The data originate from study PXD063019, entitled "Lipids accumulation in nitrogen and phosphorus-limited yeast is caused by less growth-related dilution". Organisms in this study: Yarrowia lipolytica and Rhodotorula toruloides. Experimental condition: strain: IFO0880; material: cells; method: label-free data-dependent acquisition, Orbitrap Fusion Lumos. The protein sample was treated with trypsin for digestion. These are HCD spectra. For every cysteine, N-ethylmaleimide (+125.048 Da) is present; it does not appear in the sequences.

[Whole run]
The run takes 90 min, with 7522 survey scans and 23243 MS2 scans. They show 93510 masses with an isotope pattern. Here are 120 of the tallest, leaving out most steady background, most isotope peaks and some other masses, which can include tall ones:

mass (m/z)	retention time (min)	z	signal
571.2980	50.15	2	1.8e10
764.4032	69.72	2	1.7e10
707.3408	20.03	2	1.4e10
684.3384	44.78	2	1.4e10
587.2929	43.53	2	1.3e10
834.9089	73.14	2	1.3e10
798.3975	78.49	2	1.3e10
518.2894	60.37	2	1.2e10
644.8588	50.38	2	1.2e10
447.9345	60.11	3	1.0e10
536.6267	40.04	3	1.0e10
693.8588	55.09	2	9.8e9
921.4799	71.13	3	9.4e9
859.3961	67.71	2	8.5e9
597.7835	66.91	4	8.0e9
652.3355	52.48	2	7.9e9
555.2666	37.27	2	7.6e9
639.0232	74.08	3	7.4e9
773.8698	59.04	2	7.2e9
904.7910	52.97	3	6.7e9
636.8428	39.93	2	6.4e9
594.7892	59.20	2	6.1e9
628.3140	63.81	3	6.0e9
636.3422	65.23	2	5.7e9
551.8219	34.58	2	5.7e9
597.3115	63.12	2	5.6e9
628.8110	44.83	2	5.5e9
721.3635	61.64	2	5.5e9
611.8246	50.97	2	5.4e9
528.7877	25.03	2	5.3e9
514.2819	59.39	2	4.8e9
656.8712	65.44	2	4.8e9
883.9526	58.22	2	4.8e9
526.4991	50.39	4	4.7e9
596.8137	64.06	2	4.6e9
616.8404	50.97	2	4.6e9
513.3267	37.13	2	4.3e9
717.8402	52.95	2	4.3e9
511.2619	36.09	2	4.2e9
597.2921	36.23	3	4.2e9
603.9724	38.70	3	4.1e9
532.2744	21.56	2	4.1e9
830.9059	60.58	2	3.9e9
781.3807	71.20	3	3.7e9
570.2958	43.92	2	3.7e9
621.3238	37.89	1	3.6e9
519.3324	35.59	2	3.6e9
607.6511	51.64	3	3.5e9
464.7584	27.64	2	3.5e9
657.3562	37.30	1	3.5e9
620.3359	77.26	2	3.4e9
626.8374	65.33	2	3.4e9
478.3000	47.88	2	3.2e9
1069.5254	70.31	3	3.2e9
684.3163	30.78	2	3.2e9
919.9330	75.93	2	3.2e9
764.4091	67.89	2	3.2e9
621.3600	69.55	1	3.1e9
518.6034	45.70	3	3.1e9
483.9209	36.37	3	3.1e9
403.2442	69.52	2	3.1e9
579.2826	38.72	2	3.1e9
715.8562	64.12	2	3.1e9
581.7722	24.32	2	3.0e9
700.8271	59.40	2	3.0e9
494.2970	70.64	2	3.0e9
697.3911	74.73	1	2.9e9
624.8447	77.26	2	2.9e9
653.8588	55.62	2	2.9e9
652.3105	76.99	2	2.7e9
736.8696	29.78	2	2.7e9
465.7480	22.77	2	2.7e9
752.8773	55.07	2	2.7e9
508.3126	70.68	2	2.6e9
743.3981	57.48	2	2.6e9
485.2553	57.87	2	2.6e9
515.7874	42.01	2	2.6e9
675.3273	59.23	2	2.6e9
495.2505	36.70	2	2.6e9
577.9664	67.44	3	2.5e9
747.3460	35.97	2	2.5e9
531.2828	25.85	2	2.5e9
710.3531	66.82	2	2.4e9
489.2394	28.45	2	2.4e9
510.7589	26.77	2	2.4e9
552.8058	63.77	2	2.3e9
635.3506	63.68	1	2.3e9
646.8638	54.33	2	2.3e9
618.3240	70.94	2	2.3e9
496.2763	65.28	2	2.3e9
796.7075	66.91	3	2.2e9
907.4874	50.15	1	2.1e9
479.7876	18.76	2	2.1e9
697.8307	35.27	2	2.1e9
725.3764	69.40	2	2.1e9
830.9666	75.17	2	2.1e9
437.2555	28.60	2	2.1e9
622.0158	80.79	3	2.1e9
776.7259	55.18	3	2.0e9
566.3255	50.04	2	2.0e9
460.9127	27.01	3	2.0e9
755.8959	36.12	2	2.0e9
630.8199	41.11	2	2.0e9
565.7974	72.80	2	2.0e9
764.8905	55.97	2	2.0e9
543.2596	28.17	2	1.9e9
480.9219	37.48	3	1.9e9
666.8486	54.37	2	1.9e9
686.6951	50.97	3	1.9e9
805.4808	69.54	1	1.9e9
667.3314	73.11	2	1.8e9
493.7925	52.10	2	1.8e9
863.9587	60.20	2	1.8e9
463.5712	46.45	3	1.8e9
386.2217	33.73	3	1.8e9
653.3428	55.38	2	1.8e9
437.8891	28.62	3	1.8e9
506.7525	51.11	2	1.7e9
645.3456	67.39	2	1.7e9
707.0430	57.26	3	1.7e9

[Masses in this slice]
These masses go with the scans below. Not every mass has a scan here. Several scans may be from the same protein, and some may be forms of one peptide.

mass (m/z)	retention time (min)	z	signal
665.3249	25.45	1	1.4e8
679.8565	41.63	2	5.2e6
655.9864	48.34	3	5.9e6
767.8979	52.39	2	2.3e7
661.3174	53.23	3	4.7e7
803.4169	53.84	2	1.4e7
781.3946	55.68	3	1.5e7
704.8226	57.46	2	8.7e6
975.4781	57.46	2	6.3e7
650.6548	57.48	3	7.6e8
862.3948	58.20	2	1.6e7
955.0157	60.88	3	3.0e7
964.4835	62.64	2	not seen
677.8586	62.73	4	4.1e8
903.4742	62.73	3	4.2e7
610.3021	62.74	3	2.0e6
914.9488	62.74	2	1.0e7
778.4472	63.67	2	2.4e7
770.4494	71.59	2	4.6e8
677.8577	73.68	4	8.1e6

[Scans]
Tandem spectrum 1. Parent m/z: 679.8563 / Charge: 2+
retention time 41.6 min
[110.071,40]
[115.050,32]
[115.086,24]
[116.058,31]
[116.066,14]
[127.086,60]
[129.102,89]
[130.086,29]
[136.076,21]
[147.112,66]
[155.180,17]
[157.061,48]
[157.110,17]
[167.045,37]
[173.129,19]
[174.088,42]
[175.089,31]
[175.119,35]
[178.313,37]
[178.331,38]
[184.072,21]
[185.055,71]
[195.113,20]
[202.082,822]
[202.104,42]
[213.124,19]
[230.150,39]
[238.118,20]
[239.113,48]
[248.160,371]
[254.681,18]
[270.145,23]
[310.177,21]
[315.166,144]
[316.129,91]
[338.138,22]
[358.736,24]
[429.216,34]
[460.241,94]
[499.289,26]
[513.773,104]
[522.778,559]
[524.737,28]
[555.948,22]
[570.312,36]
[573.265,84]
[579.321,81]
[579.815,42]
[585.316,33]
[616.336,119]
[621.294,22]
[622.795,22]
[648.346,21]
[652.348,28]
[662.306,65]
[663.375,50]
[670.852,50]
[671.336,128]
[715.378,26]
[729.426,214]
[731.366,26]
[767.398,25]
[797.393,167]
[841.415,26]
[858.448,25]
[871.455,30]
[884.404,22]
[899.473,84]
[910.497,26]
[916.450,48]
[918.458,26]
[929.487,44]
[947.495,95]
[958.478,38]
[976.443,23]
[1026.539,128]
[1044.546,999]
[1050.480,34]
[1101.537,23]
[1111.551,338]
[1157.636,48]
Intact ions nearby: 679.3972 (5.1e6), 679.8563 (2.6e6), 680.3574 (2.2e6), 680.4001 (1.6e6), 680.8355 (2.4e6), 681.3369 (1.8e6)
Plausible peptides:
1. SNLPW(+31.99)LRPDTK	90%
Protein: S-adenosylmethionine synthase (AAT19DRAFT_13771, A0A2T0A9U3)
Annotation:
  129.102 y(1)-H2O+
  130.086 y(1)-NH3+
  147.112 y(1)+
  174.088 a(2)+
  184.072 b(2)-H2O+
  185.055 b(2)-NH3+
  202.082 b(2)+
  230.150 y(2)-H2O+
  248.160 y(2)+
  315.166 b(3)+
  316.129 int(PW(+31.99))
  429.216 int(LPW(+31.99))
  460.241 y(4)+
  513.773 y(8)-H2O++
  522.778 y(8)++
  570.312 y(9)-H2O++
  579.321 y(9)++
  585.316 int(PW(+31.99)LR)
  616.336 y(5)+
  670.852 precursor-H2O++
  729.426 y(6)+
  797.393 int(PW(+31.99)LRPD)
  899.473 b(7)+
  929.487 y(7)-H2O+
  947.495 y(7)+
  1026.539 y(8)-H2O+
  1044.546 y(8)+
  1111.551 b(9)+
  1157.636 y(9)+

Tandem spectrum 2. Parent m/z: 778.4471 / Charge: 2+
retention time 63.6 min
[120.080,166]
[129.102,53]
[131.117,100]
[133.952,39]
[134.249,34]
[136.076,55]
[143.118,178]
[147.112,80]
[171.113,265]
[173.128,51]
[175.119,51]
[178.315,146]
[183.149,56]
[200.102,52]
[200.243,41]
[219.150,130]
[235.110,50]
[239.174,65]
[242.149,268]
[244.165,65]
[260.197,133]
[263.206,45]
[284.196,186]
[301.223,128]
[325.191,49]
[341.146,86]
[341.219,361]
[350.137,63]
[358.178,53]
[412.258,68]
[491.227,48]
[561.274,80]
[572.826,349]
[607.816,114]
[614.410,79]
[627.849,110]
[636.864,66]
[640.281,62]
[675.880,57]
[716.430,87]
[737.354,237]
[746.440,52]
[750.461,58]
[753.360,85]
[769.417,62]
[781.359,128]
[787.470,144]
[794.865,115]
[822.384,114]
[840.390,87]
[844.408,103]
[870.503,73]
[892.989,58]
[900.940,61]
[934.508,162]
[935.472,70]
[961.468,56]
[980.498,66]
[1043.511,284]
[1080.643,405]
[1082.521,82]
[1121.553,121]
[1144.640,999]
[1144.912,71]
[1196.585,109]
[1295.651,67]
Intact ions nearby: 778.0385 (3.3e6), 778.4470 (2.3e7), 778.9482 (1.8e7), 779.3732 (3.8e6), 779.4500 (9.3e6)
Plausible peptides:
1. AVLQPIM(+15.99)AGNTAILK	99%
Protein: Aldehyde dehydrogenase (FGENESH: predicted gene_3.181, A0A0K3C834)
Annotation:
  129.102 y(1)-H2O+
  143.118 a(2)+
  147.112 y(1)+
  171.113 b(2)+
  260.197 y(2)+
  284.196 b(3)+
  341.219 int(VLQ)
  358.178 int(PIM(+15.99))
  412.258 b(4)+
  572.826 y(11)++
  627.849 y(12)-H2O++
  636.864 y(12)++
  716.430 y(7)+
  769.417 b(7)+
  787.470 y(8)+
  870.503 y(9)-CH4SO+
  934.508 y(9)+
  1080.643 y(11)-CH4SO+
  1144.640 y(11)+

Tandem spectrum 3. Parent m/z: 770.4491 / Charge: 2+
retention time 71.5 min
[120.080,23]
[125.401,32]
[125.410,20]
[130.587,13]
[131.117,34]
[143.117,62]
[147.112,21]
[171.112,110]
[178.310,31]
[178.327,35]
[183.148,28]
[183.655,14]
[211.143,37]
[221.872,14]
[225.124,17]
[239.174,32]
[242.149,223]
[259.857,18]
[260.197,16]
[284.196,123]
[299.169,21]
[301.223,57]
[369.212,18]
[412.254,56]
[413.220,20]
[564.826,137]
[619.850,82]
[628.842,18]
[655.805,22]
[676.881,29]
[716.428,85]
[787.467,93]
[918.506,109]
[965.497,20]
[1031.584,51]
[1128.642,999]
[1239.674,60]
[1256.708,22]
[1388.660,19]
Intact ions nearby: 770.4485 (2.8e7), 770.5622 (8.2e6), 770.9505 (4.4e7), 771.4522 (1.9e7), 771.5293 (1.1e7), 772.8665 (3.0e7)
Against scan 2, the neutral mass is about 16.00 Da lighter. Recurring here: scan 2's b(2)+, b(3)+, b(4)+, y(1)+, y(2)+, y(7)+ and y(8)+. Shifted by that mass, divided by the ion's charge: that scan's y(9)+ to 918.506, y(11)+ to 1128.642, y(11)++ to 564.826.
Plausible peptides:
1. AVLQPIMAGNTAILK	99%
Protein: Aldehyde dehydrogenase (FGENESH: predicted gene_3.181, A0A0K3C834)
Annotation:
  143.117 a(2)+
  147.112 y(1)+
  171.112 b(2)+
  183.148 int(PI-CO)
  211.143 int(PI)
  242.149 int(LQ)
  260.197 y(2)+
  284.196 b(3)+
  412.254 b(4)+
  413.220 int(PIMA)
  564.826 y(11)++
  619.850 y(12)-H2O++
  676.881 y(13)-NH3++
  716.428 y(7)+
  787.467 y(8)+
  918.506 y(9)+
  1031.584 y(10)+
  1128.642 y(11)+
  1239.674 y(12)-NH3+
  1256.708 y(12)+

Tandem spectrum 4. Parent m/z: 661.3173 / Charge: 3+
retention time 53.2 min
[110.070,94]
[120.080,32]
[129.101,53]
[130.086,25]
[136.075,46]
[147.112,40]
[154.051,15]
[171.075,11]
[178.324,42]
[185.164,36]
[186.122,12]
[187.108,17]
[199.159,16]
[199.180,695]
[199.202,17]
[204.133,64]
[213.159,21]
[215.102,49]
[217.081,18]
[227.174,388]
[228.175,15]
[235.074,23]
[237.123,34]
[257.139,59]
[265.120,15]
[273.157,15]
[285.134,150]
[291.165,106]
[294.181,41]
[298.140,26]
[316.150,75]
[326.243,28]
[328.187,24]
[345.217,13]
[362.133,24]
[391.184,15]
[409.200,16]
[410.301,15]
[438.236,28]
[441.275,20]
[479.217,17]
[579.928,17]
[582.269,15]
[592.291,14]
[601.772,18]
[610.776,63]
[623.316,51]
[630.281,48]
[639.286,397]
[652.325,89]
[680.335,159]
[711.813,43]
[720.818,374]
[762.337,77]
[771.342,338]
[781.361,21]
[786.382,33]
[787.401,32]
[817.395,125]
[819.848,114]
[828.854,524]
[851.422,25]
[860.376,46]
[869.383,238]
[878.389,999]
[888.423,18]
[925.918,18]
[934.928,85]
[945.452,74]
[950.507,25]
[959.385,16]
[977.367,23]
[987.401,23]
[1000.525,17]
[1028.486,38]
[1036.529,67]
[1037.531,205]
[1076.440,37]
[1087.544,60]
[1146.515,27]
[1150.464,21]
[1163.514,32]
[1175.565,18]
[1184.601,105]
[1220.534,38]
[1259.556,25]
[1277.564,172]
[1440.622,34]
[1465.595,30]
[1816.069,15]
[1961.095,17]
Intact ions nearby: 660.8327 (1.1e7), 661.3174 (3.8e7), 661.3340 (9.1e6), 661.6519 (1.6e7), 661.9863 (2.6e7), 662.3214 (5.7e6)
Plausible peptides:
1. IIVDTYGGW(+31.99)GAHGGGAFSGK	90%
Protein: S-adenosylmethionine synthase (AAT19DRAFT_13771, A0A2T0A9U3)
Annotation:
  110.070 H immonium
  120.080 F immonium
  129.101 y(1)-H2O+
  130.086 y(1)-NH3+
  136.075 Y immonium
  147.112 y(1)+
  185.164 int(IV-CO)
  186.122 y(2)-H2O+
  187.108 y(2)-NH3+
  199.180 a(2)+
  204.133 y(2)+
  213.159 int(IV)
  215.102 int(VD)
  217.081 int(DT)
  227.174 b(2)+
  237.123 int(TY-CO)
  265.120 int(TY)
  273.157 y(3)-H2O+
  291.165 y(3)+
  298.140 int(VDT-H2O)
  316.150 int(VDT)
  326.243 b(3)+
  328.187 int(IVD)
  409.200 y(9)++
  438.236 y(4)+
  441.275 b(4)+
  582.269 y(12)++
  601.772 y(13)-H2O++
  610.776 y(13)++
  623.316 y(7)+
  630.281 y(14)-H2O++
  639.286 y(14)++
  680.335 y(8)+
  711.813 y(15)-H2O++
  720.818 y(15)++
  762.337 y(16)-H2O++
  771.342 y(16)++
  817.395 y(9)+
  819.848 y(17)-H2O++
  828.854 y(17)++
  869.383 y(18)-H2O++
  878.389 y(18)++
  888.423 y(10)+
  925.918 y(19)-H2O++
  934.928 y(19)++
  945.452 y(11)+
  1163.514 y(12)+
  1220.534 y(13)+
  1259.556 y(14)-H2O+
  1277.564 y(14)+
  1440.622 y(15)+

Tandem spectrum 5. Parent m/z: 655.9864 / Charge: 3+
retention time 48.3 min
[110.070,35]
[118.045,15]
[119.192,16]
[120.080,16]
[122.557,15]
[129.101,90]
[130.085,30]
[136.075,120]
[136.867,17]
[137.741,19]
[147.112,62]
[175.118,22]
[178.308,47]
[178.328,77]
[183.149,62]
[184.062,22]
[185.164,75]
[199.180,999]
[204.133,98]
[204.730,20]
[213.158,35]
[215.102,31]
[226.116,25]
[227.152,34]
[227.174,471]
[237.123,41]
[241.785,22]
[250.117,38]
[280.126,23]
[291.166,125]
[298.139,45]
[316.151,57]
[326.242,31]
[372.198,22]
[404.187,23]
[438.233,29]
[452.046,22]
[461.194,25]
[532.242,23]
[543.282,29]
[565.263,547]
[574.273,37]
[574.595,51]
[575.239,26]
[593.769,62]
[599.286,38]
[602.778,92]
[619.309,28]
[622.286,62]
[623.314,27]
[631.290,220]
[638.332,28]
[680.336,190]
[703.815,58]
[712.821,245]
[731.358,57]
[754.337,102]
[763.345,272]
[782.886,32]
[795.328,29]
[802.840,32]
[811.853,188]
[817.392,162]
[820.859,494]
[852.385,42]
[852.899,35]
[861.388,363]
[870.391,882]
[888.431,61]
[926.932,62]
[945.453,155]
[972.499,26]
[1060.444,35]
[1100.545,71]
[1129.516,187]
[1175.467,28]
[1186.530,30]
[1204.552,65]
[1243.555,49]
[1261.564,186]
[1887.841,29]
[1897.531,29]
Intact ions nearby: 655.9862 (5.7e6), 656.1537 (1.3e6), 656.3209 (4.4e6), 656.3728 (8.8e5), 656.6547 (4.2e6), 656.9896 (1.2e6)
Relative to scan 4, the neutral mass is about 15.99 Da lighter. Shared peaks include that scan's y(2)+, y(3)+, y(4)+, y(7)+, y(8)+, y(9)+, y(10)+ and y(11)+. Shifted by that mass, divided by the ion's charge: that scan's y(12)++ to 574.273, y(13)+ to 1204.552, y(13)++ to 602.778, y(14)+ to 1261.564, y(14)++ to 631.290.
Plausible peptides:
1. IIVDTYGGW(+15.99)GAHGGGAFSGK	90%
Protein: S-adenosylmethionine synthase (AAT19DRAFT_13771, A0A2T0A9U3)
Annotation:
  110.070 H immonium
  120.080 F immonium
  129.101 y(1)-H2O+
  130.085 y(1)-NH3+
  136.075 Y immonium
  147.112 y(1)+
  185.164 int(IV-CO)
  199.180 a(2)+
  204.133 y(2)+
  213.158 int(IV)
  215.102 int(VD)
  227.174 b(2)+
  291.166 y(3)+
  298.139 int(VDT-H2O)
  316.151 int(VDT)
  326.242 b(3)+
  438.233 y(4)+
  565.263 y(12)-H2O++
  574.273 y(12)++
  593.769 y(13)-H2O++
  602.778 y(13)++
  622.286 y(14)-H2O++
  623.314 y(7)+
  631.290 y(14)++
  680.336 y(8)+
  703.815 y(15)-H2O++
  712.821 y(15)++
  754.337 y(16)-H2O++
  763.345 y(16)++
  811.853 y(17)-H2O++
  817.392 y(9)+
  820.859 y(17)++
  861.388 y(18)-H2O++
  870.391 y(18)++
  888.431 y(10)+
  926.932 y(19)++
  945.453 y(11)+
  1129.516 y(12)-H2O+
  1186.530 y(13)-H2O+
  1204.552 y(13)+
  1243.555 y(14)-H2O+
  1261.564 y(14)+

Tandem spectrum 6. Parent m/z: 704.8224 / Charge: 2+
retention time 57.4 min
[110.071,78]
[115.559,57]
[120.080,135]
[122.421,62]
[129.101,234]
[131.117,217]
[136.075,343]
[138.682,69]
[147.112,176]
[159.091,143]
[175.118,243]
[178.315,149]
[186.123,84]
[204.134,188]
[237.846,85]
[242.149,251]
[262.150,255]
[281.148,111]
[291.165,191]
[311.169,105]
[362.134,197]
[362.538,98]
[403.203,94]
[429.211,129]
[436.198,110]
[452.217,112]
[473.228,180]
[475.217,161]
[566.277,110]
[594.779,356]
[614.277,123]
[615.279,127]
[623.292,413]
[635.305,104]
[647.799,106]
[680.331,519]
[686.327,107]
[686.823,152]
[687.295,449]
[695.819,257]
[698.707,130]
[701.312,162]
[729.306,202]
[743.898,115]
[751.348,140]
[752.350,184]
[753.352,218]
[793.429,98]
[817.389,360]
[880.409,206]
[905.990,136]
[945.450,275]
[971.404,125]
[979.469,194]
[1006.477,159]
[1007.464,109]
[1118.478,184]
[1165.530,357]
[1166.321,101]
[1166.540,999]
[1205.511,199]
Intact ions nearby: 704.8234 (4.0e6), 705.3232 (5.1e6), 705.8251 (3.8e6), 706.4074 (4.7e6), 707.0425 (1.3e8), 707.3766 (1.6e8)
Relative to scan 5, the neutral mass is about 557.31 Da lighter. Shared peaks include scan 5's y(1)+, y(2)+, y(3)+, y(8)+, y(9)+ and y(11)+.
Plausible peptides:
1. YGGWGAHGGGAFSGK	99%
Protein: S-adenosylmethionine synthase (AAT19DRAFT_13771, A0A2T0A9U3)
Annotation:
  110.071 H immonium
  120.080 F immonium
  129.101 y(1)-H2O+
  136.075 Y immonium
  147.112 y(1)+
  159.091 W immonium
  186.123 y(2)-H2O+
  204.134 y(2)+
  291.165 y(3)+
  473.228 y(11)++
  594.779 y(13)++
  614.277 y(14)-H2O++
  623.292 y(14)++
  680.331 y(8)+
  695.819 precursor-H2O++
  701.312 a(7)+
  729.306 b(7)+
  817.389 y(9)+
  945.450 y(11)+
  971.404 b(11)+
  1118.478 b(12)+
  1205.511 b(13)+

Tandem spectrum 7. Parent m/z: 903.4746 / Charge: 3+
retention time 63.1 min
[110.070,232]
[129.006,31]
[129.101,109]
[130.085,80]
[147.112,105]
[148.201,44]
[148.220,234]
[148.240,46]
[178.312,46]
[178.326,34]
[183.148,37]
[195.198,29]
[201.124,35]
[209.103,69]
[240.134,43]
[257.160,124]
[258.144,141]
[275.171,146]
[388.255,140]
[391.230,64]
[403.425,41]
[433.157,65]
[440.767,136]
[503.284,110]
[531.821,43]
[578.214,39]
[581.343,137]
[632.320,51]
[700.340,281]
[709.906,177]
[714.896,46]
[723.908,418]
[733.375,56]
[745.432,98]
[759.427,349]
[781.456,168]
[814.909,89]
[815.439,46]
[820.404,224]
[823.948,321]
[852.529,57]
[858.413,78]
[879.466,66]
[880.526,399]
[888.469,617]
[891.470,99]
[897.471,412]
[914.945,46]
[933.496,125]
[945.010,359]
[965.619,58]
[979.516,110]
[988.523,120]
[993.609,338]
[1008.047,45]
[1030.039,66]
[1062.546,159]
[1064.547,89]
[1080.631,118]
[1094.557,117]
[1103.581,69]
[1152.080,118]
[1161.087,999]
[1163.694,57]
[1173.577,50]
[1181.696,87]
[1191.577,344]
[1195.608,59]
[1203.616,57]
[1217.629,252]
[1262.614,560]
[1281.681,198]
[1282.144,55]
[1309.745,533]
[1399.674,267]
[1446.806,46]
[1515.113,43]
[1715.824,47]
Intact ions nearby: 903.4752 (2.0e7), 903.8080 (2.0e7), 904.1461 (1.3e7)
Plausible peptides:
1. PLRVDTVVISTQHAEEISTEDLQK	99%
Protein: S-adenosylmethionine synthase (AAT19DRAFT_13771, A0A2T0A9U3)
Annotation:
  110.070 H immonium
  129.101 y(1)-H2O+
  130.085 y(1)-NH3+
  147.112 y(1)+
  183.148 a(2)+
  201.124 int(TV)
  209.103 int(HA)
  257.160 y(2)-H2O+
  258.144 y(2)-NH3+
  275.171 y(2)+
  388.255 y(3)+
  391.230 b(7)++
  433.157 int(STED)
  440.767 b(8)++
  503.284 y(4)+
  531.821 b(10)-H2O++
  581.343 b(5)+
  632.320 y(5)+
  700.340 y(12)++
  714.896 b(13)-H2O++
  723.908 b(13)++
  733.375 y(6)+
  759.427 b(14)++
  781.456 b(7)+
  815.439 b(15)-NH3++
  820.404 y(7)+
  823.948 b(15)++
  852.529 a(8)+
  858.413 y(15)++
  879.466 b(16)-H2O++
  880.526 b(8)+
  888.469 b(16)++
  897.471 precursor-H2O+++
  914.945 y(16)++
  933.496 y(8)+
  945.010 b(17)++
  965.619 a(9)+
  979.516 b(18)-H2O++
  988.523 b(18)++
  993.609 b(9)+
  1030.039 b(19)-H2O++
  1062.546 y(9)+
  1064.547 y(19)++
  1080.631 b(10)+
  1094.557 b(20)-H2O++
  1103.581 b(20)++
  1152.080 b(21)-H2O++
  1161.087 b(21)++
  1163.694 b(11)-H2O+
  1173.577 y(10)-H2O+
  1181.696 b(11)+
  1191.577 y(10)+
  1217.629 b(22)++
  1262.614 y(11)+
  1309.745 b(12)+
  1399.674 y(12)+
  1446.806 b(13)+
  1715.824 y(15)+

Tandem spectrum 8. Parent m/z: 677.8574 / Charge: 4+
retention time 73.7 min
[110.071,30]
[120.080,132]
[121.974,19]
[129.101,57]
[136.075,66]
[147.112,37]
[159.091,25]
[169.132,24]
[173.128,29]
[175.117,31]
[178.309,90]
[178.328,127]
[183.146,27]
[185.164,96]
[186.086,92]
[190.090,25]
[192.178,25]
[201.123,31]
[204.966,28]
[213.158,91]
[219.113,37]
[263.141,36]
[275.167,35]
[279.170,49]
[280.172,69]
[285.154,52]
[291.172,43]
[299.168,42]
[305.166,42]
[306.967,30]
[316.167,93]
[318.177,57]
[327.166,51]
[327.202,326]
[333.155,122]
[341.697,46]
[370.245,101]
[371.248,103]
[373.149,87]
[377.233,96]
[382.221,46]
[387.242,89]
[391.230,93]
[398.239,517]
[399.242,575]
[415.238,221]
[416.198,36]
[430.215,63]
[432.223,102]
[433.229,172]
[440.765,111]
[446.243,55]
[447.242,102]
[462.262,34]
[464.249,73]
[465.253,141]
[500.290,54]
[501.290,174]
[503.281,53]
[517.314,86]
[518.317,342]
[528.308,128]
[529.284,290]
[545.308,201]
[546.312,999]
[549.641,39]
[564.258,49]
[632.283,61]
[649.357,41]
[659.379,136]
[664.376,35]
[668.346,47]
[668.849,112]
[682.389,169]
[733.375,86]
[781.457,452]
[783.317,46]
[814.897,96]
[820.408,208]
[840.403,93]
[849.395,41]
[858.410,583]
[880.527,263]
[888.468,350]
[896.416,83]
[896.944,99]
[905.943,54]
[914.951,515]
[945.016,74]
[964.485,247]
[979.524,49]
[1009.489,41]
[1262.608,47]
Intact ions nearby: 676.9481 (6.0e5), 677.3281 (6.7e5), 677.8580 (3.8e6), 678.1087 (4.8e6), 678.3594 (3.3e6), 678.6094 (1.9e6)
Same neutral mass as scan 7, at another charge, but 11 min later. Recurring here: scan 7's y(1)+, y(2)+, y(4)+, y(6)+, y(7)+, y(11)+, y(15)++ and y(16)++.
Plausible peptides:
1. PLRVDTVVISTQHAEEISTEDLQK	99%
Protein: S-adenosylmethionine synthase (AAT19DRAFT_13771, A0A2T0A9U3)
Annotation:
  110.071 H immonium
  129.101 y(1)-H2O+
  147.112 y(1)+
  183.146 a(2)+
  275.167 y(2)+
  291.172 b(5)++
  341.697 b(6)++
  370.245 y(3)-H2O+
  382.221 b(7)-H2O++
  391.230 b(7)++
  440.765 b(8)++
  503.281 y(4)+
  549.641 b(15)+++
  664.376 b(6)-H2O+
  682.389 b(6)+
  733.375 y(6)+
  781.457 b(7)+
  814.897 y(14)++
  820.408 y(7)+
  849.395 y(15)-H2O++
  858.410 y(15)++
  880.527 b(8)+
  888.468 b(16)++
  905.943 y(16)-H2O++
  914.951 y(16)++
  945.016 b(17)++
  964.485 y(17)++
  979.524 b(18)-H2O++
  1262.608 y(11)+

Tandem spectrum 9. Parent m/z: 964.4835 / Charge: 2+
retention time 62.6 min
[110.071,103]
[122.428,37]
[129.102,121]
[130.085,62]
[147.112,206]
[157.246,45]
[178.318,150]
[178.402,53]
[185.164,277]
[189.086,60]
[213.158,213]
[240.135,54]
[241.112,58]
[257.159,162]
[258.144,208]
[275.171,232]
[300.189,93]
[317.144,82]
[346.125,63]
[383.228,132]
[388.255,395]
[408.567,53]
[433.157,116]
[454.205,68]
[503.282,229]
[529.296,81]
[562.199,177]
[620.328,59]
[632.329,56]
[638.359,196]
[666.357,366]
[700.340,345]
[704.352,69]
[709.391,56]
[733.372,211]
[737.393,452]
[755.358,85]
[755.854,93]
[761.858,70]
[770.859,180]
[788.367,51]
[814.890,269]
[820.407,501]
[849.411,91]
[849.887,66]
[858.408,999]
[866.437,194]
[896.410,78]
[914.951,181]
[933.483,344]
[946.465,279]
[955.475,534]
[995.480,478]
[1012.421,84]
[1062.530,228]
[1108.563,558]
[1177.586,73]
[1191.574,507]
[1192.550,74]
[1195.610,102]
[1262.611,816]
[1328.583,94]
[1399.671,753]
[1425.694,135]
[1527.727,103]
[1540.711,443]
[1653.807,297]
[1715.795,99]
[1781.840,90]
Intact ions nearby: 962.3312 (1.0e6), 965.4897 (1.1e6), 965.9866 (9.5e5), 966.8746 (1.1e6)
Compared with scan 8, this peptide measures about 780.45 Da lighter. Recurring here: scan 8's y(2)+, y(4)+, y(6)+, y(7)+, y(11)+, y(14)++, y(15)++ and y(16)++.
Plausible peptides:
1. VISTQHAEEISTEDLQK	99%
Protein: S-adenosylmethionine synthase (AAT19DRAFT_13771, A0A2T0A9U3)
Annotation:
  110.071 H immonium
  129.102 y(1)-H2O+
  130.085 y(1)-NH3+
  147.112 y(1)+
  185.164 a(2)+
  189.086 int(ST)
  213.158 b(2)+
  257.159 y(2)-H2O+
  258.144 y(2)-NH3+
  275.171 y(2)+
  300.189 b(3)+
  317.144 int(STQ)
  346.125 int(TED)
  383.228 b(4)-H2O+
  388.255 y(3)+
  433.157 int(STED)
  454.205 int(STQH)
  503.282 y(4)+
  529.296 b(5)+
  632.329 y(5)+
  638.359 a(6)+
  666.357 b(6)+
  700.340 y(12)++
  733.372 y(6)+
  737.393 b(7)+
  755.358 y(13)-H2O++
  755.854 y(13)-NH3++
  761.858 b(14)-H2O++
  770.859 b(14)++
  814.890 y(14)++
  820.407 y(7)+
  849.411 b(8)-NH3+
  849.887 y(15)-NH3++
  858.408 y(15)++
  866.437 b(8)+
  914.951 y(16)++
  933.483 y(8)+
  955.475 precursor-H2O++
  995.480 b(9)+
  1062.530 y(9)+
  1108.563 b(10)+
  1177.586 b(11)-H2O+
  1191.574 y(10)+
  1262.611 y(11)+
  1399.671 y(12)+
  1425.694 b(13)+
  1527.727 y(13)+
  1540.711 b(14)+
  1653.807 b(15)+
  1715.795 y(15)+
  1781.840 b(16)+

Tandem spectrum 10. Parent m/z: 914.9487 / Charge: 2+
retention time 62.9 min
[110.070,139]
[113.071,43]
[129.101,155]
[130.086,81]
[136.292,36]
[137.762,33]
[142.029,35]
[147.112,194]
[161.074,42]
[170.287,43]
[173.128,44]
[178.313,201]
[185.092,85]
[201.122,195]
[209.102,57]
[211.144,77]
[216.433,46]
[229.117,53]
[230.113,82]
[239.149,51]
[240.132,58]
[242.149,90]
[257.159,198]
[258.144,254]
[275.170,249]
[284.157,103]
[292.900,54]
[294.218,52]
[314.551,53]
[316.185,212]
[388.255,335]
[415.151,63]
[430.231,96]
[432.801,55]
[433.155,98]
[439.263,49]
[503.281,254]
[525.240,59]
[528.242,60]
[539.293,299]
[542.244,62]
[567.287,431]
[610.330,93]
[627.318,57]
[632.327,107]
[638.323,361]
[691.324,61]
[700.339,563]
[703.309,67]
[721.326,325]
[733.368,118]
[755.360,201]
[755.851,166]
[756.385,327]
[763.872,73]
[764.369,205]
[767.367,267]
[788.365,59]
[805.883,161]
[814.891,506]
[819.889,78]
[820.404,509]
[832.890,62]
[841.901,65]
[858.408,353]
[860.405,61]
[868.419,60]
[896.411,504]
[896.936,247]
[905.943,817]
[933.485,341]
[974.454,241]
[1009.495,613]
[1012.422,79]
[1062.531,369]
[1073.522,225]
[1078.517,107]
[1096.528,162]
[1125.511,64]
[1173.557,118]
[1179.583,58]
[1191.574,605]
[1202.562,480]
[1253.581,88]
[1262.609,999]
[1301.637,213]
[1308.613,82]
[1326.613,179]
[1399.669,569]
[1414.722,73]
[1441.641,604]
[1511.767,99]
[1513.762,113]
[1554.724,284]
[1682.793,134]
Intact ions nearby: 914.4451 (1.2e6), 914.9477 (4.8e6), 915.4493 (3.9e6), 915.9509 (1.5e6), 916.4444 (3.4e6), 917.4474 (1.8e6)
Relative to scan 9, this peptide measures about 99.07 Da lighter. Recurring here: scan 9's y(8)+, y(9)+, y(10)+, y(11)+, y(12)+, y(12)++, y(14)++ and y(15)++. Shifted by that mass: that scan's b(3)+ to 201.122 (b(2)+ here), b(5)+ to 430.231 (b(4)+ here), b(6)+ to 567.287 (b(5)+ here), b(7)+ to 638.323 (b(6)+ here), b(8)+ to 767.367 (b(7)+ here).
Plausible peptides:
1. ISTQHAEEISTEDLQK	99%
Protein: S-adenosylmethionine synthase (AAT19DRAFT_13771, A0A2T0A9U3)
Annotation:
  110.070 H immonium
  129.101 y(1)-H2O+
  130.086 y(1)-NH3+
  147.112 y(1)+
  173.128 a(2)+
  201.122 b(2)+
  209.102 int(HA)
  229.117 int(DL)
  230.113 int(TQ)
  242.149 int(LQ)
  257.159 y(2)-H2O+
  258.144 y(2)-NH3+
  275.170 y(2)+
  284.157 b(3)-H2O+
  388.255 y(3)+
  430.231 b(4)+
  433.155 int(STED)
  503.281 y(4)+
  539.293 a(5)+
  567.287 b(5)+
  610.330 a(6)+
  632.327 y(5)+
  638.323 b(6)+
  691.324 y(12)-H2O++
  700.339 y(12)++
  721.326 b(13)++
  733.368 y(6)+
  755.360 y(13)-H2O++
  755.851 y(13)-NH3++
  764.369 y(13)++
  767.367 b(7)+
  805.883 y(14)-H2O++
  814.891 y(14)++
  820.404 y(7)+
  832.890 b(15)-H2O++
  841.901 b(15)++
  858.408 y(15)++
  868.419 a(8)+
  896.411 b(8)+
  905.943 precursor-H2O++
  933.485 y(8)+
  1009.495 b(9)+
  1062.531 y(9)+
  1078.517 b(10)-H2O+
  1096.528 b(10)+
  1173.557 y(10)-H2O+
  1191.574 y(10)+
  1262.609 y(11)+
  1308.613 b(12)-H2O+
  1326.613 b(12)+
  1399.669 y(12)+
  1441.641 b(13)+
  1554.724 b(14)+
  1682.793 b(15)+

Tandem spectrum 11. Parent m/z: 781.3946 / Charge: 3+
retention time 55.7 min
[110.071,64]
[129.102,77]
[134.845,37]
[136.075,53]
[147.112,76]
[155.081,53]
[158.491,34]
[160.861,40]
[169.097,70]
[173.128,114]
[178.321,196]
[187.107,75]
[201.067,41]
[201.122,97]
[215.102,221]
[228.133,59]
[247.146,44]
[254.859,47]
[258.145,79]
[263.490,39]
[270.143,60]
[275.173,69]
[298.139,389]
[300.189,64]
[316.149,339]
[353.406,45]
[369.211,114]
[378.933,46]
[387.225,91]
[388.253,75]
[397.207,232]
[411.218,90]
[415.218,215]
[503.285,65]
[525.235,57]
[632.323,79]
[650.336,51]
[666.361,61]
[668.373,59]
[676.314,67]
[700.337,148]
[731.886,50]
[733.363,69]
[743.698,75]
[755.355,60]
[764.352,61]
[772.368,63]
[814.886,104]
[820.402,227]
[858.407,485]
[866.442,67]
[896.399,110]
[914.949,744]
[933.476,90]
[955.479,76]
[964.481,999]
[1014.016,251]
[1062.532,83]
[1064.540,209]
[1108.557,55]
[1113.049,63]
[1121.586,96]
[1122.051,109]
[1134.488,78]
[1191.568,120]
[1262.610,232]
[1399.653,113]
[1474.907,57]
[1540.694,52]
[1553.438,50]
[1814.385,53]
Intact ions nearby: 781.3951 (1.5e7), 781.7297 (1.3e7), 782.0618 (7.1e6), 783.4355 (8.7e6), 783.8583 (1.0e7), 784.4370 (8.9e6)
Compared with scan 8, the neutral mass is about 366.24 Da lighter. The peaks in common include scan 8's y(4)+, y(6)+, y(7)+, y(11)+, y(14)++, y(15)++, y(16)++ and y(17)++. Moved by the same mass: scan 8's b(6)+ to 316.149 (b(3)+ here), b(7)+ to 415.218 (b(4)+ here).
Plausible peptides:
1. VDTVVISTQHAEEISTEDLQK	99%
Protein: S-adenosylmethionine synthase (AAT19DRAFT_13771, A0A2T0A9U3)
Annotation:
  110.071 H immonium
  129.102 y(1)-H2O+
  147.112 y(1)+
  173.128 int(TV-CO)
  187.107 a(2)+
  201.122 int(TV)
  215.102 b(2)+
  258.145 y(2)-NH3+
  275.173 y(2)+
  298.139 b(3)-H2O+
  300.189 int(TVV)
  316.149 b(3)+
  387.225 a(4)+
  388.253 y(3)+
  397.207 b(4)-H2O+
  415.218 b(4)+
  503.285 y(4)+
  632.323 y(5)+
  700.337 y(12)++
  733.363 y(6)+
  755.355 y(13)-H2O++
  814.886 y(14)++
  820.402 y(7)+
  858.407 y(15)++
  914.949 y(16)++
  933.476 y(8)+
  955.479 y(17)-H2O++
  964.481 y(17)++
  1014.016 y(18)++
  1062.532 y(9)+
  1064.540 y(19)++
  1113.049 y(20)-H2O++
  1122.051 y(20)++
  1191.568 y(10)+
  1262.610 y(11)+
  1399.653 y(12)+

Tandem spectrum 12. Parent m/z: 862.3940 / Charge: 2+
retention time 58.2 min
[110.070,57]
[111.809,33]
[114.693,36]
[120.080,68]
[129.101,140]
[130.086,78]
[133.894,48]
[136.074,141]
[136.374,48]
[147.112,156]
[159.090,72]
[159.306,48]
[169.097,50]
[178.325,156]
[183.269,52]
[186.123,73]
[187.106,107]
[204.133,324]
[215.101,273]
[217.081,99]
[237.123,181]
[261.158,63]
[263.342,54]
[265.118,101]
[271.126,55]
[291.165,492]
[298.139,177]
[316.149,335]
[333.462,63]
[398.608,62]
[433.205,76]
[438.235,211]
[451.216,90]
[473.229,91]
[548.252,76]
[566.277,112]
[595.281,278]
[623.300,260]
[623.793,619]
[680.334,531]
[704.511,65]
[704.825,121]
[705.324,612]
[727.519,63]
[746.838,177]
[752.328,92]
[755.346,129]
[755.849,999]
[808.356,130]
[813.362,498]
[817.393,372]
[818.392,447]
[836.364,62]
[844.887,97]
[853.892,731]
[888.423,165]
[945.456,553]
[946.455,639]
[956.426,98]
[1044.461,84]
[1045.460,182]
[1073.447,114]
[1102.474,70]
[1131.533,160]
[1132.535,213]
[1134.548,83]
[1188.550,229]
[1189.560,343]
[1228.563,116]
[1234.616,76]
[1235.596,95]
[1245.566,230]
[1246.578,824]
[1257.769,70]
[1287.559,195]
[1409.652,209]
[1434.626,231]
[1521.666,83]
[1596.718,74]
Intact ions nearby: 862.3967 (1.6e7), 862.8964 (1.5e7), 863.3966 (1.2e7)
Relative to scan 6, the neutral mass is about 315.14 Da heavier. Shared peaks include scan 6's y(1)+, y(2)+, y(3)+, y(8)+, y(9)+, y(11)+, y(11)++ and y(14)++. Moved by the same mass: that scan's b(7)+ to 1044.461 (b(10)+ here).
Plausible peptides:
1. VDTYGGWGAHGGGAFSGK	99%
Protein: S-adenosylmethionine synthase (AAT19DRAFT_13771, A0A2T0A9U3)
Annotation:
  110.070 H immonium
  120.080 F immonium
  129.101 y(1)-H2O+
  130.086 y(1)-NH3+
  136.074 Y immonium
  147.112 y(1)+
  159.090 W immonium
  186.123 y(2)-H2O+
  187.106 a(2)+
  204.133 y(2)+
  215.101 b(2)+
  217.081 int(DT)
  237.123 int(TY-CO)
  265.118 int(TY)
  291.165 y(3)+
  298.139 b(3)-H2O+
  316.149 b(3)+
  438.235 y(4)+
  473.229 y(11)++
  566.277 y(12)++
  623.300 y(14)++
  680.334 y(8)+
  704.825 y(15)++
  746.838 y(16)-NH3++
  755.346 y(16)++
  808.356 a(8)+
  817.393 y(9)+
  836.364 b(8)+
  853.892 precursor-NH3++
  888.423 y(10)+
  945.456 y(11)+
  946.455 y(11)+ isotope
  1044.461 b(10)+
  1131.533 y(12)+
  1132.535 y(12)+ isotope
  1188.550 y(13)+
  1228.563 y(14)-NH3+
  1245.566 y(14)+

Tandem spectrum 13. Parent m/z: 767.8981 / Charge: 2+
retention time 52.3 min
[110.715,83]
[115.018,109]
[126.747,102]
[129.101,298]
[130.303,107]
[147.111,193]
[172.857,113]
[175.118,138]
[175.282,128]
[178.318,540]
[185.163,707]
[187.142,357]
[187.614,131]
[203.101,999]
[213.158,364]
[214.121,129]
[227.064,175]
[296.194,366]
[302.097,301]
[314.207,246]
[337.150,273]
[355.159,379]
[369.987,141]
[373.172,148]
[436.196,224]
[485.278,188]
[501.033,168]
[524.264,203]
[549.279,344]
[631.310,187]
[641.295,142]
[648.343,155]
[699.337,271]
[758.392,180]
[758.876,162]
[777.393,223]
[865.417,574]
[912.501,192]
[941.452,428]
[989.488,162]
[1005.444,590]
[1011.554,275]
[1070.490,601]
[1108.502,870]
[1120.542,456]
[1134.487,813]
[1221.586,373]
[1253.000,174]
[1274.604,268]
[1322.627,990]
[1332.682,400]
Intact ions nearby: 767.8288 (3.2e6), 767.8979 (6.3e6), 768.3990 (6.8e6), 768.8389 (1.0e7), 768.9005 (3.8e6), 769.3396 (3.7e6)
Plausible peptides:
1. VITINEPHPYPAPS	90%
Protein: Aldehyde dehydrogenase (FGENESH: predicted gene_3.181, A0A0K3C834)
Annotation:
  185.163 a(2)+
  203.101 y(2)+
  213.158 b(2)+
  296.194 b(3)-H2O+
  314.207 b(3)+
  631.310 y(6)+
  865.417 y(8)+
  1108.502 y(10)+
  1221.586 y(11)+
  1322.627 y(12)+
  1332.682 b(12)+

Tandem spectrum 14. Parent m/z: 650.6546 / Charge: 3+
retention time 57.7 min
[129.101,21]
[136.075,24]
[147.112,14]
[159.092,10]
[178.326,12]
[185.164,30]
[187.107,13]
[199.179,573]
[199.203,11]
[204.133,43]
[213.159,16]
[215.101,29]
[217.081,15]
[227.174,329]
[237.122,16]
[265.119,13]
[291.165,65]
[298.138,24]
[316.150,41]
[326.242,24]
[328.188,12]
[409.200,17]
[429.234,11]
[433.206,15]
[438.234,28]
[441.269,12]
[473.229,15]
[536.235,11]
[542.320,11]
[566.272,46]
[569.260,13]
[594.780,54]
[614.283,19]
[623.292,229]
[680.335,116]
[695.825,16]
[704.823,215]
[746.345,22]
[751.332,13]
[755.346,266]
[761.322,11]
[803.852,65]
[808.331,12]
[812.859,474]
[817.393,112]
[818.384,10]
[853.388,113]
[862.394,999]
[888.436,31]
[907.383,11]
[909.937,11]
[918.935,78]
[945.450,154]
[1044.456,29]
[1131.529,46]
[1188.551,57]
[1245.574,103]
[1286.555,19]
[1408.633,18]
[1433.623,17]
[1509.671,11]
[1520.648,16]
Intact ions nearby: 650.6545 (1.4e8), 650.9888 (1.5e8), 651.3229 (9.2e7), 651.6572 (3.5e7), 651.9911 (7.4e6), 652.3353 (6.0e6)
Against scan 5, this peptide measures about 16.00 Da lighter. Recurring here: scan 5's y(1)+, y(2)+, y(3)+, y(4)+, y(8)+, y(9)+, y(10)+ and y(11)+. Shifted by that mass, divided by the ion's charge: scan 5's y(12)++ to 566.272, y(13)+ to 1188.551, y(13)++ to 594.780, y(14)+ to 1245.574, y(14)++ to 623.292.
Plausible peptides:
1. IIVDTYGGWGAHGGGAFSGK	99%
Protein: S-adenosylmethionine synthase (AAT19DRAFT_13771, A0A2T0A9U3)
Annotation:
  129.101 y(1)-H2O+
  136.075 Y immonium
  147.112 y(1)+
  159.092 W immonium
  185.164 int(IV-CO)
  187.107 y(2)-NH3+
  199.179 a(2)+
  204.133 y(2)+
  213.159 int(IV)
  215.101 int(VD)
  217.081 int(DT)
  227.174 b(2)+
  237.122 int(TY-CO)
  265.119 int(TY)
  291.165 y(3)+
  298.138 int(VDT-H2O)
  316.150 int(VDT)
  326.242 b(3)+
  328.188 int(IVD)
  409.200 y(9)++
  429.234 int(IVDT)
  438.234 y(4)+
  441.269 b(4)+
  473.229 y(11)++
  542.320 b(5)+
  566.272 y(12)++
  594.780 y(13)++
  614.283 y(14)-H2O++
  623.292 y(14)++
  680.335 y(8)+
  704.823 y(15)++
  746.345 y(16)-H2O++
  755.346 y(16)++
  803.852 y(17)-H2O++
  812.859 y(17)++
  817.393 y(9)+
  853.388 y(18)-H2O++
  862.394 y(18)++
  888.436 y(10)+
  909.937 y(19)-H2O++
  918.935 y(19)++
  945.450 y(11)+
  1131.529 y(12)+
  1188.551 y(13)+
  1245.574 y(14)+
  1408.633 y(15)+
  1509.671 y(16)+

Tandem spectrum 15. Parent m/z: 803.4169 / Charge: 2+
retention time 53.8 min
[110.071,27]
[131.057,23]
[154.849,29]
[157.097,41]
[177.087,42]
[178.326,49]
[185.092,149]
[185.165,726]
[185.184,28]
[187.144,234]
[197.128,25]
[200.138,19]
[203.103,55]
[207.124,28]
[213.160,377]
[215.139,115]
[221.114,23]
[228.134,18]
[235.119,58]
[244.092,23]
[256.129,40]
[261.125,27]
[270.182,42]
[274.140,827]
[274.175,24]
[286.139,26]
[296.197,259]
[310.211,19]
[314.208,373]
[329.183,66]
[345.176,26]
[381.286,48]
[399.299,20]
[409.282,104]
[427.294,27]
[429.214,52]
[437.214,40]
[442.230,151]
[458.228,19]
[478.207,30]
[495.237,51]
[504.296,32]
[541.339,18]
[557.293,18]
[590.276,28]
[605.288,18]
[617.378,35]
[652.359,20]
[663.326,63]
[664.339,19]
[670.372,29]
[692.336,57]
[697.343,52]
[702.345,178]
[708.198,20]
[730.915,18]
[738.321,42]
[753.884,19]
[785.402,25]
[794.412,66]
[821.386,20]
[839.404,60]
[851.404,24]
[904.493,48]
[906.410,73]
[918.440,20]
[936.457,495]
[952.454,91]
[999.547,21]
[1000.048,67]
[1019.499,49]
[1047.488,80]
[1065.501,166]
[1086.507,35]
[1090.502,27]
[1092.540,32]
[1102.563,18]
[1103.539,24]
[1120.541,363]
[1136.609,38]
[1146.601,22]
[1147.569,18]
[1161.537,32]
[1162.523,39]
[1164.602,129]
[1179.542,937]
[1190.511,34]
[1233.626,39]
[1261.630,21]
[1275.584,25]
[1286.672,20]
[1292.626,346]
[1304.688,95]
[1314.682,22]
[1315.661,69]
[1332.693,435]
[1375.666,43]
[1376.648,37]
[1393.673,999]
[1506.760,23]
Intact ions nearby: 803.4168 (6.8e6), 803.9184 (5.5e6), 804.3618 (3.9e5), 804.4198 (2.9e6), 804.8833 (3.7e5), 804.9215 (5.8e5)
Compared with scan 13, the neutral mass is about 71.04 Da heavier. Recurring here: that scan's b(2)+, b(3)+ and b(12)+. Moved by the same mass: scan 13's y(2)+ to 274.140 (y(3)+ here), y(6)+ to 702.345 (y(7)+ here), y(8)+ to 936.457 (y(9)+ here), y(10)+ to 1179.542 (y(11)+ here), y(11)+ to 1292.626 (y(12)+ here).
Plausible peptides:
1. VITINEPHPYPAPSA	99%
Protein: Aldehyde dehydrogenase (FGENESH: predicted gene_3.181, A0A0K3C834)
Annotation:
  110.071 H immonium
  157.097 int(PS-CO)
  177.087 y(2)+
  185.092 int(PS)
  185.165 a(2)+
  187.144 int(IT-CO)
  197.128 int(IT-H2O)
  200.138 int(IN-CO)
  207.124 int(PH-CO)
  213.160 b(2)+
  215.139 int(IT)
  228.134 int(IN)
  235.119 int(PH)
  244.092 int(NE)
  256.129 y(3)-H2O+
  261.125 int(PY)
  274.140 y(3)+
  296.197 b(3)-H2O+
  314.208 b(3)+
  329.183 int(TIN)
  345.176 y(4)+
  399.299 a(4)+
  409.282 b(4)-H2O+
  427.294 b(4)+
  429.214 int(PYPA)
  442.230 y(5)+
  458.228 int(TINE)
  478.207 int(NEPH)
  495.237 int(PHPY)
  541.339 b(5)+
  590.276 y(11)++
  605.288 y(6)+
  663.326 int(PHPYPA)
  670.372 b(6)+
  697.343 y(13)++
  702.345 y(7)+
  753.884 y(14)++
  794.412 precursor-H2O++
  821.386 y(8)-H2O+
  839.404 y(8)+
  904.493 b(8)+
  918.440 y(9)-H2O+
  936.457 y(9)+
  1047.488 y(10)-H2O+
  1065.501 y(10)+
  1136.609 a(10)+
  1146.601 b(10)-H2O+
  1147.569 b(10)-NH3+
  1161.537 y(11)-H2O+
  1162.523 y(11)-NH3+
  1164.602 b(10)+
  1179.542 y(11)+
  1292.626 y(12)+
  1314.682 b(12)-H2O+
  1315.661 b(12)-NH3+
  1332.693 b(12)+
  1375.666 y(13)-H2O+
  1376.648 y(13)-NH3+
  1393.673 y(13)+
  1506.760 y(14)+

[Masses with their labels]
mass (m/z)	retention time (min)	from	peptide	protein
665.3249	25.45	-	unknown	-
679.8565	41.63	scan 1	SNLPW(+31.99)LRPDTK	S-adenosylmethionine synthase (A0A2T0A9U3)
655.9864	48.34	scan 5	IIVDTYGGW(+15.99)GAHGGGAFSGK	S-adenosylmethionine synthase (A0A2T0A9U3)
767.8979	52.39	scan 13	VITINEPHPYPAPS	Aldehyde dehydrogenase (A0A0K3C834)
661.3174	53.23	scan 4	IIVDTYGGW(+31.99)GAHGGGAFSGK	S-adenosylmethionine synthase (A0A2T0A9U3)
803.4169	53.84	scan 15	VITINEPHPYPAPSA	Aldehyde dehydrogenase (A0A0K3C834)
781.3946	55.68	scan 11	VDTVVISTQHAEEISTEDLQK	S-adenosylmethionine synthase (A0A2T0A9U3)
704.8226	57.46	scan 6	YGGWGAHGGGAFSGK	S-adenosylmethionine synthase (A0A2T0A9U3)
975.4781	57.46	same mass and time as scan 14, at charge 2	IIVDTYGGWGAHGGGAFSGK	S-adenosylmethionine synthase (A0A2T0A9U3)
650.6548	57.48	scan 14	IIVDTYGGWGAHGGGAFSGK	S-adenosylmethionine synthase (A0A2T0A9U3)
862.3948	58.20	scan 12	VDTYGGWGAHGGGAFSGK	S-adenosylmethionine synthase (A0A2T0A9U3)
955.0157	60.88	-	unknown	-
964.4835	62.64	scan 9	VISTQHAEEISTEDLQK	S-adenosylmethionine synthase (A0A2T0A9U3)
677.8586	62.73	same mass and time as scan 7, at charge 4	PLRVDTVVISTQHAEEISTEDLQK	S-adenosylmethionine synthase (A0A2T0A9U3)
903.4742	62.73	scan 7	PLRVDTVVISTQHAEEISTEDLQK	S-adenosylmethionine synthase (A0A2T0A9U3)
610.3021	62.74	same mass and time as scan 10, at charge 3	ISTQHAEEISTEDLQK	S-adenosylmethionine synthase (A0A2T0A9U3)
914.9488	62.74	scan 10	ISTQHAEEISTEDLQK	S-adenosylmethionine synthase (A0A2T0A9U3)
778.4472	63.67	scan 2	AVLQPIM(+15.99)AGNTAILK	Aldehyde dehydrogenase (A0A0K3C834)
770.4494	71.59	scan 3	AVLQPIMAGNTAILK	Aldehyde dehydrogenase (A0A0K3C834)
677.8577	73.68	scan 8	PLRVDTVVISTQHAEEISTEDLQK	S-adenosylmethionine synthase (A0A2T0A9U3)

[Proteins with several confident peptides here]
- Scans 1, 4, 5, 6, 7, 8, 9, 10, 11, 12 and 14: 8 peptides of S-adenosylmethionine synthase (AAT19DRAFT_13771, A0A2T0A9U3). These scans cover residues 198-208, 225-248 and 294-313 of its 425 residues.
- Scans 2, 3, 13 and 15: 3 peptides of Aldehyde dehydrogenase (FGENESH: predicted gene_3.181, A0A0K3C834). These scans cover residues 172-186 and 483-497 of its 497 residues.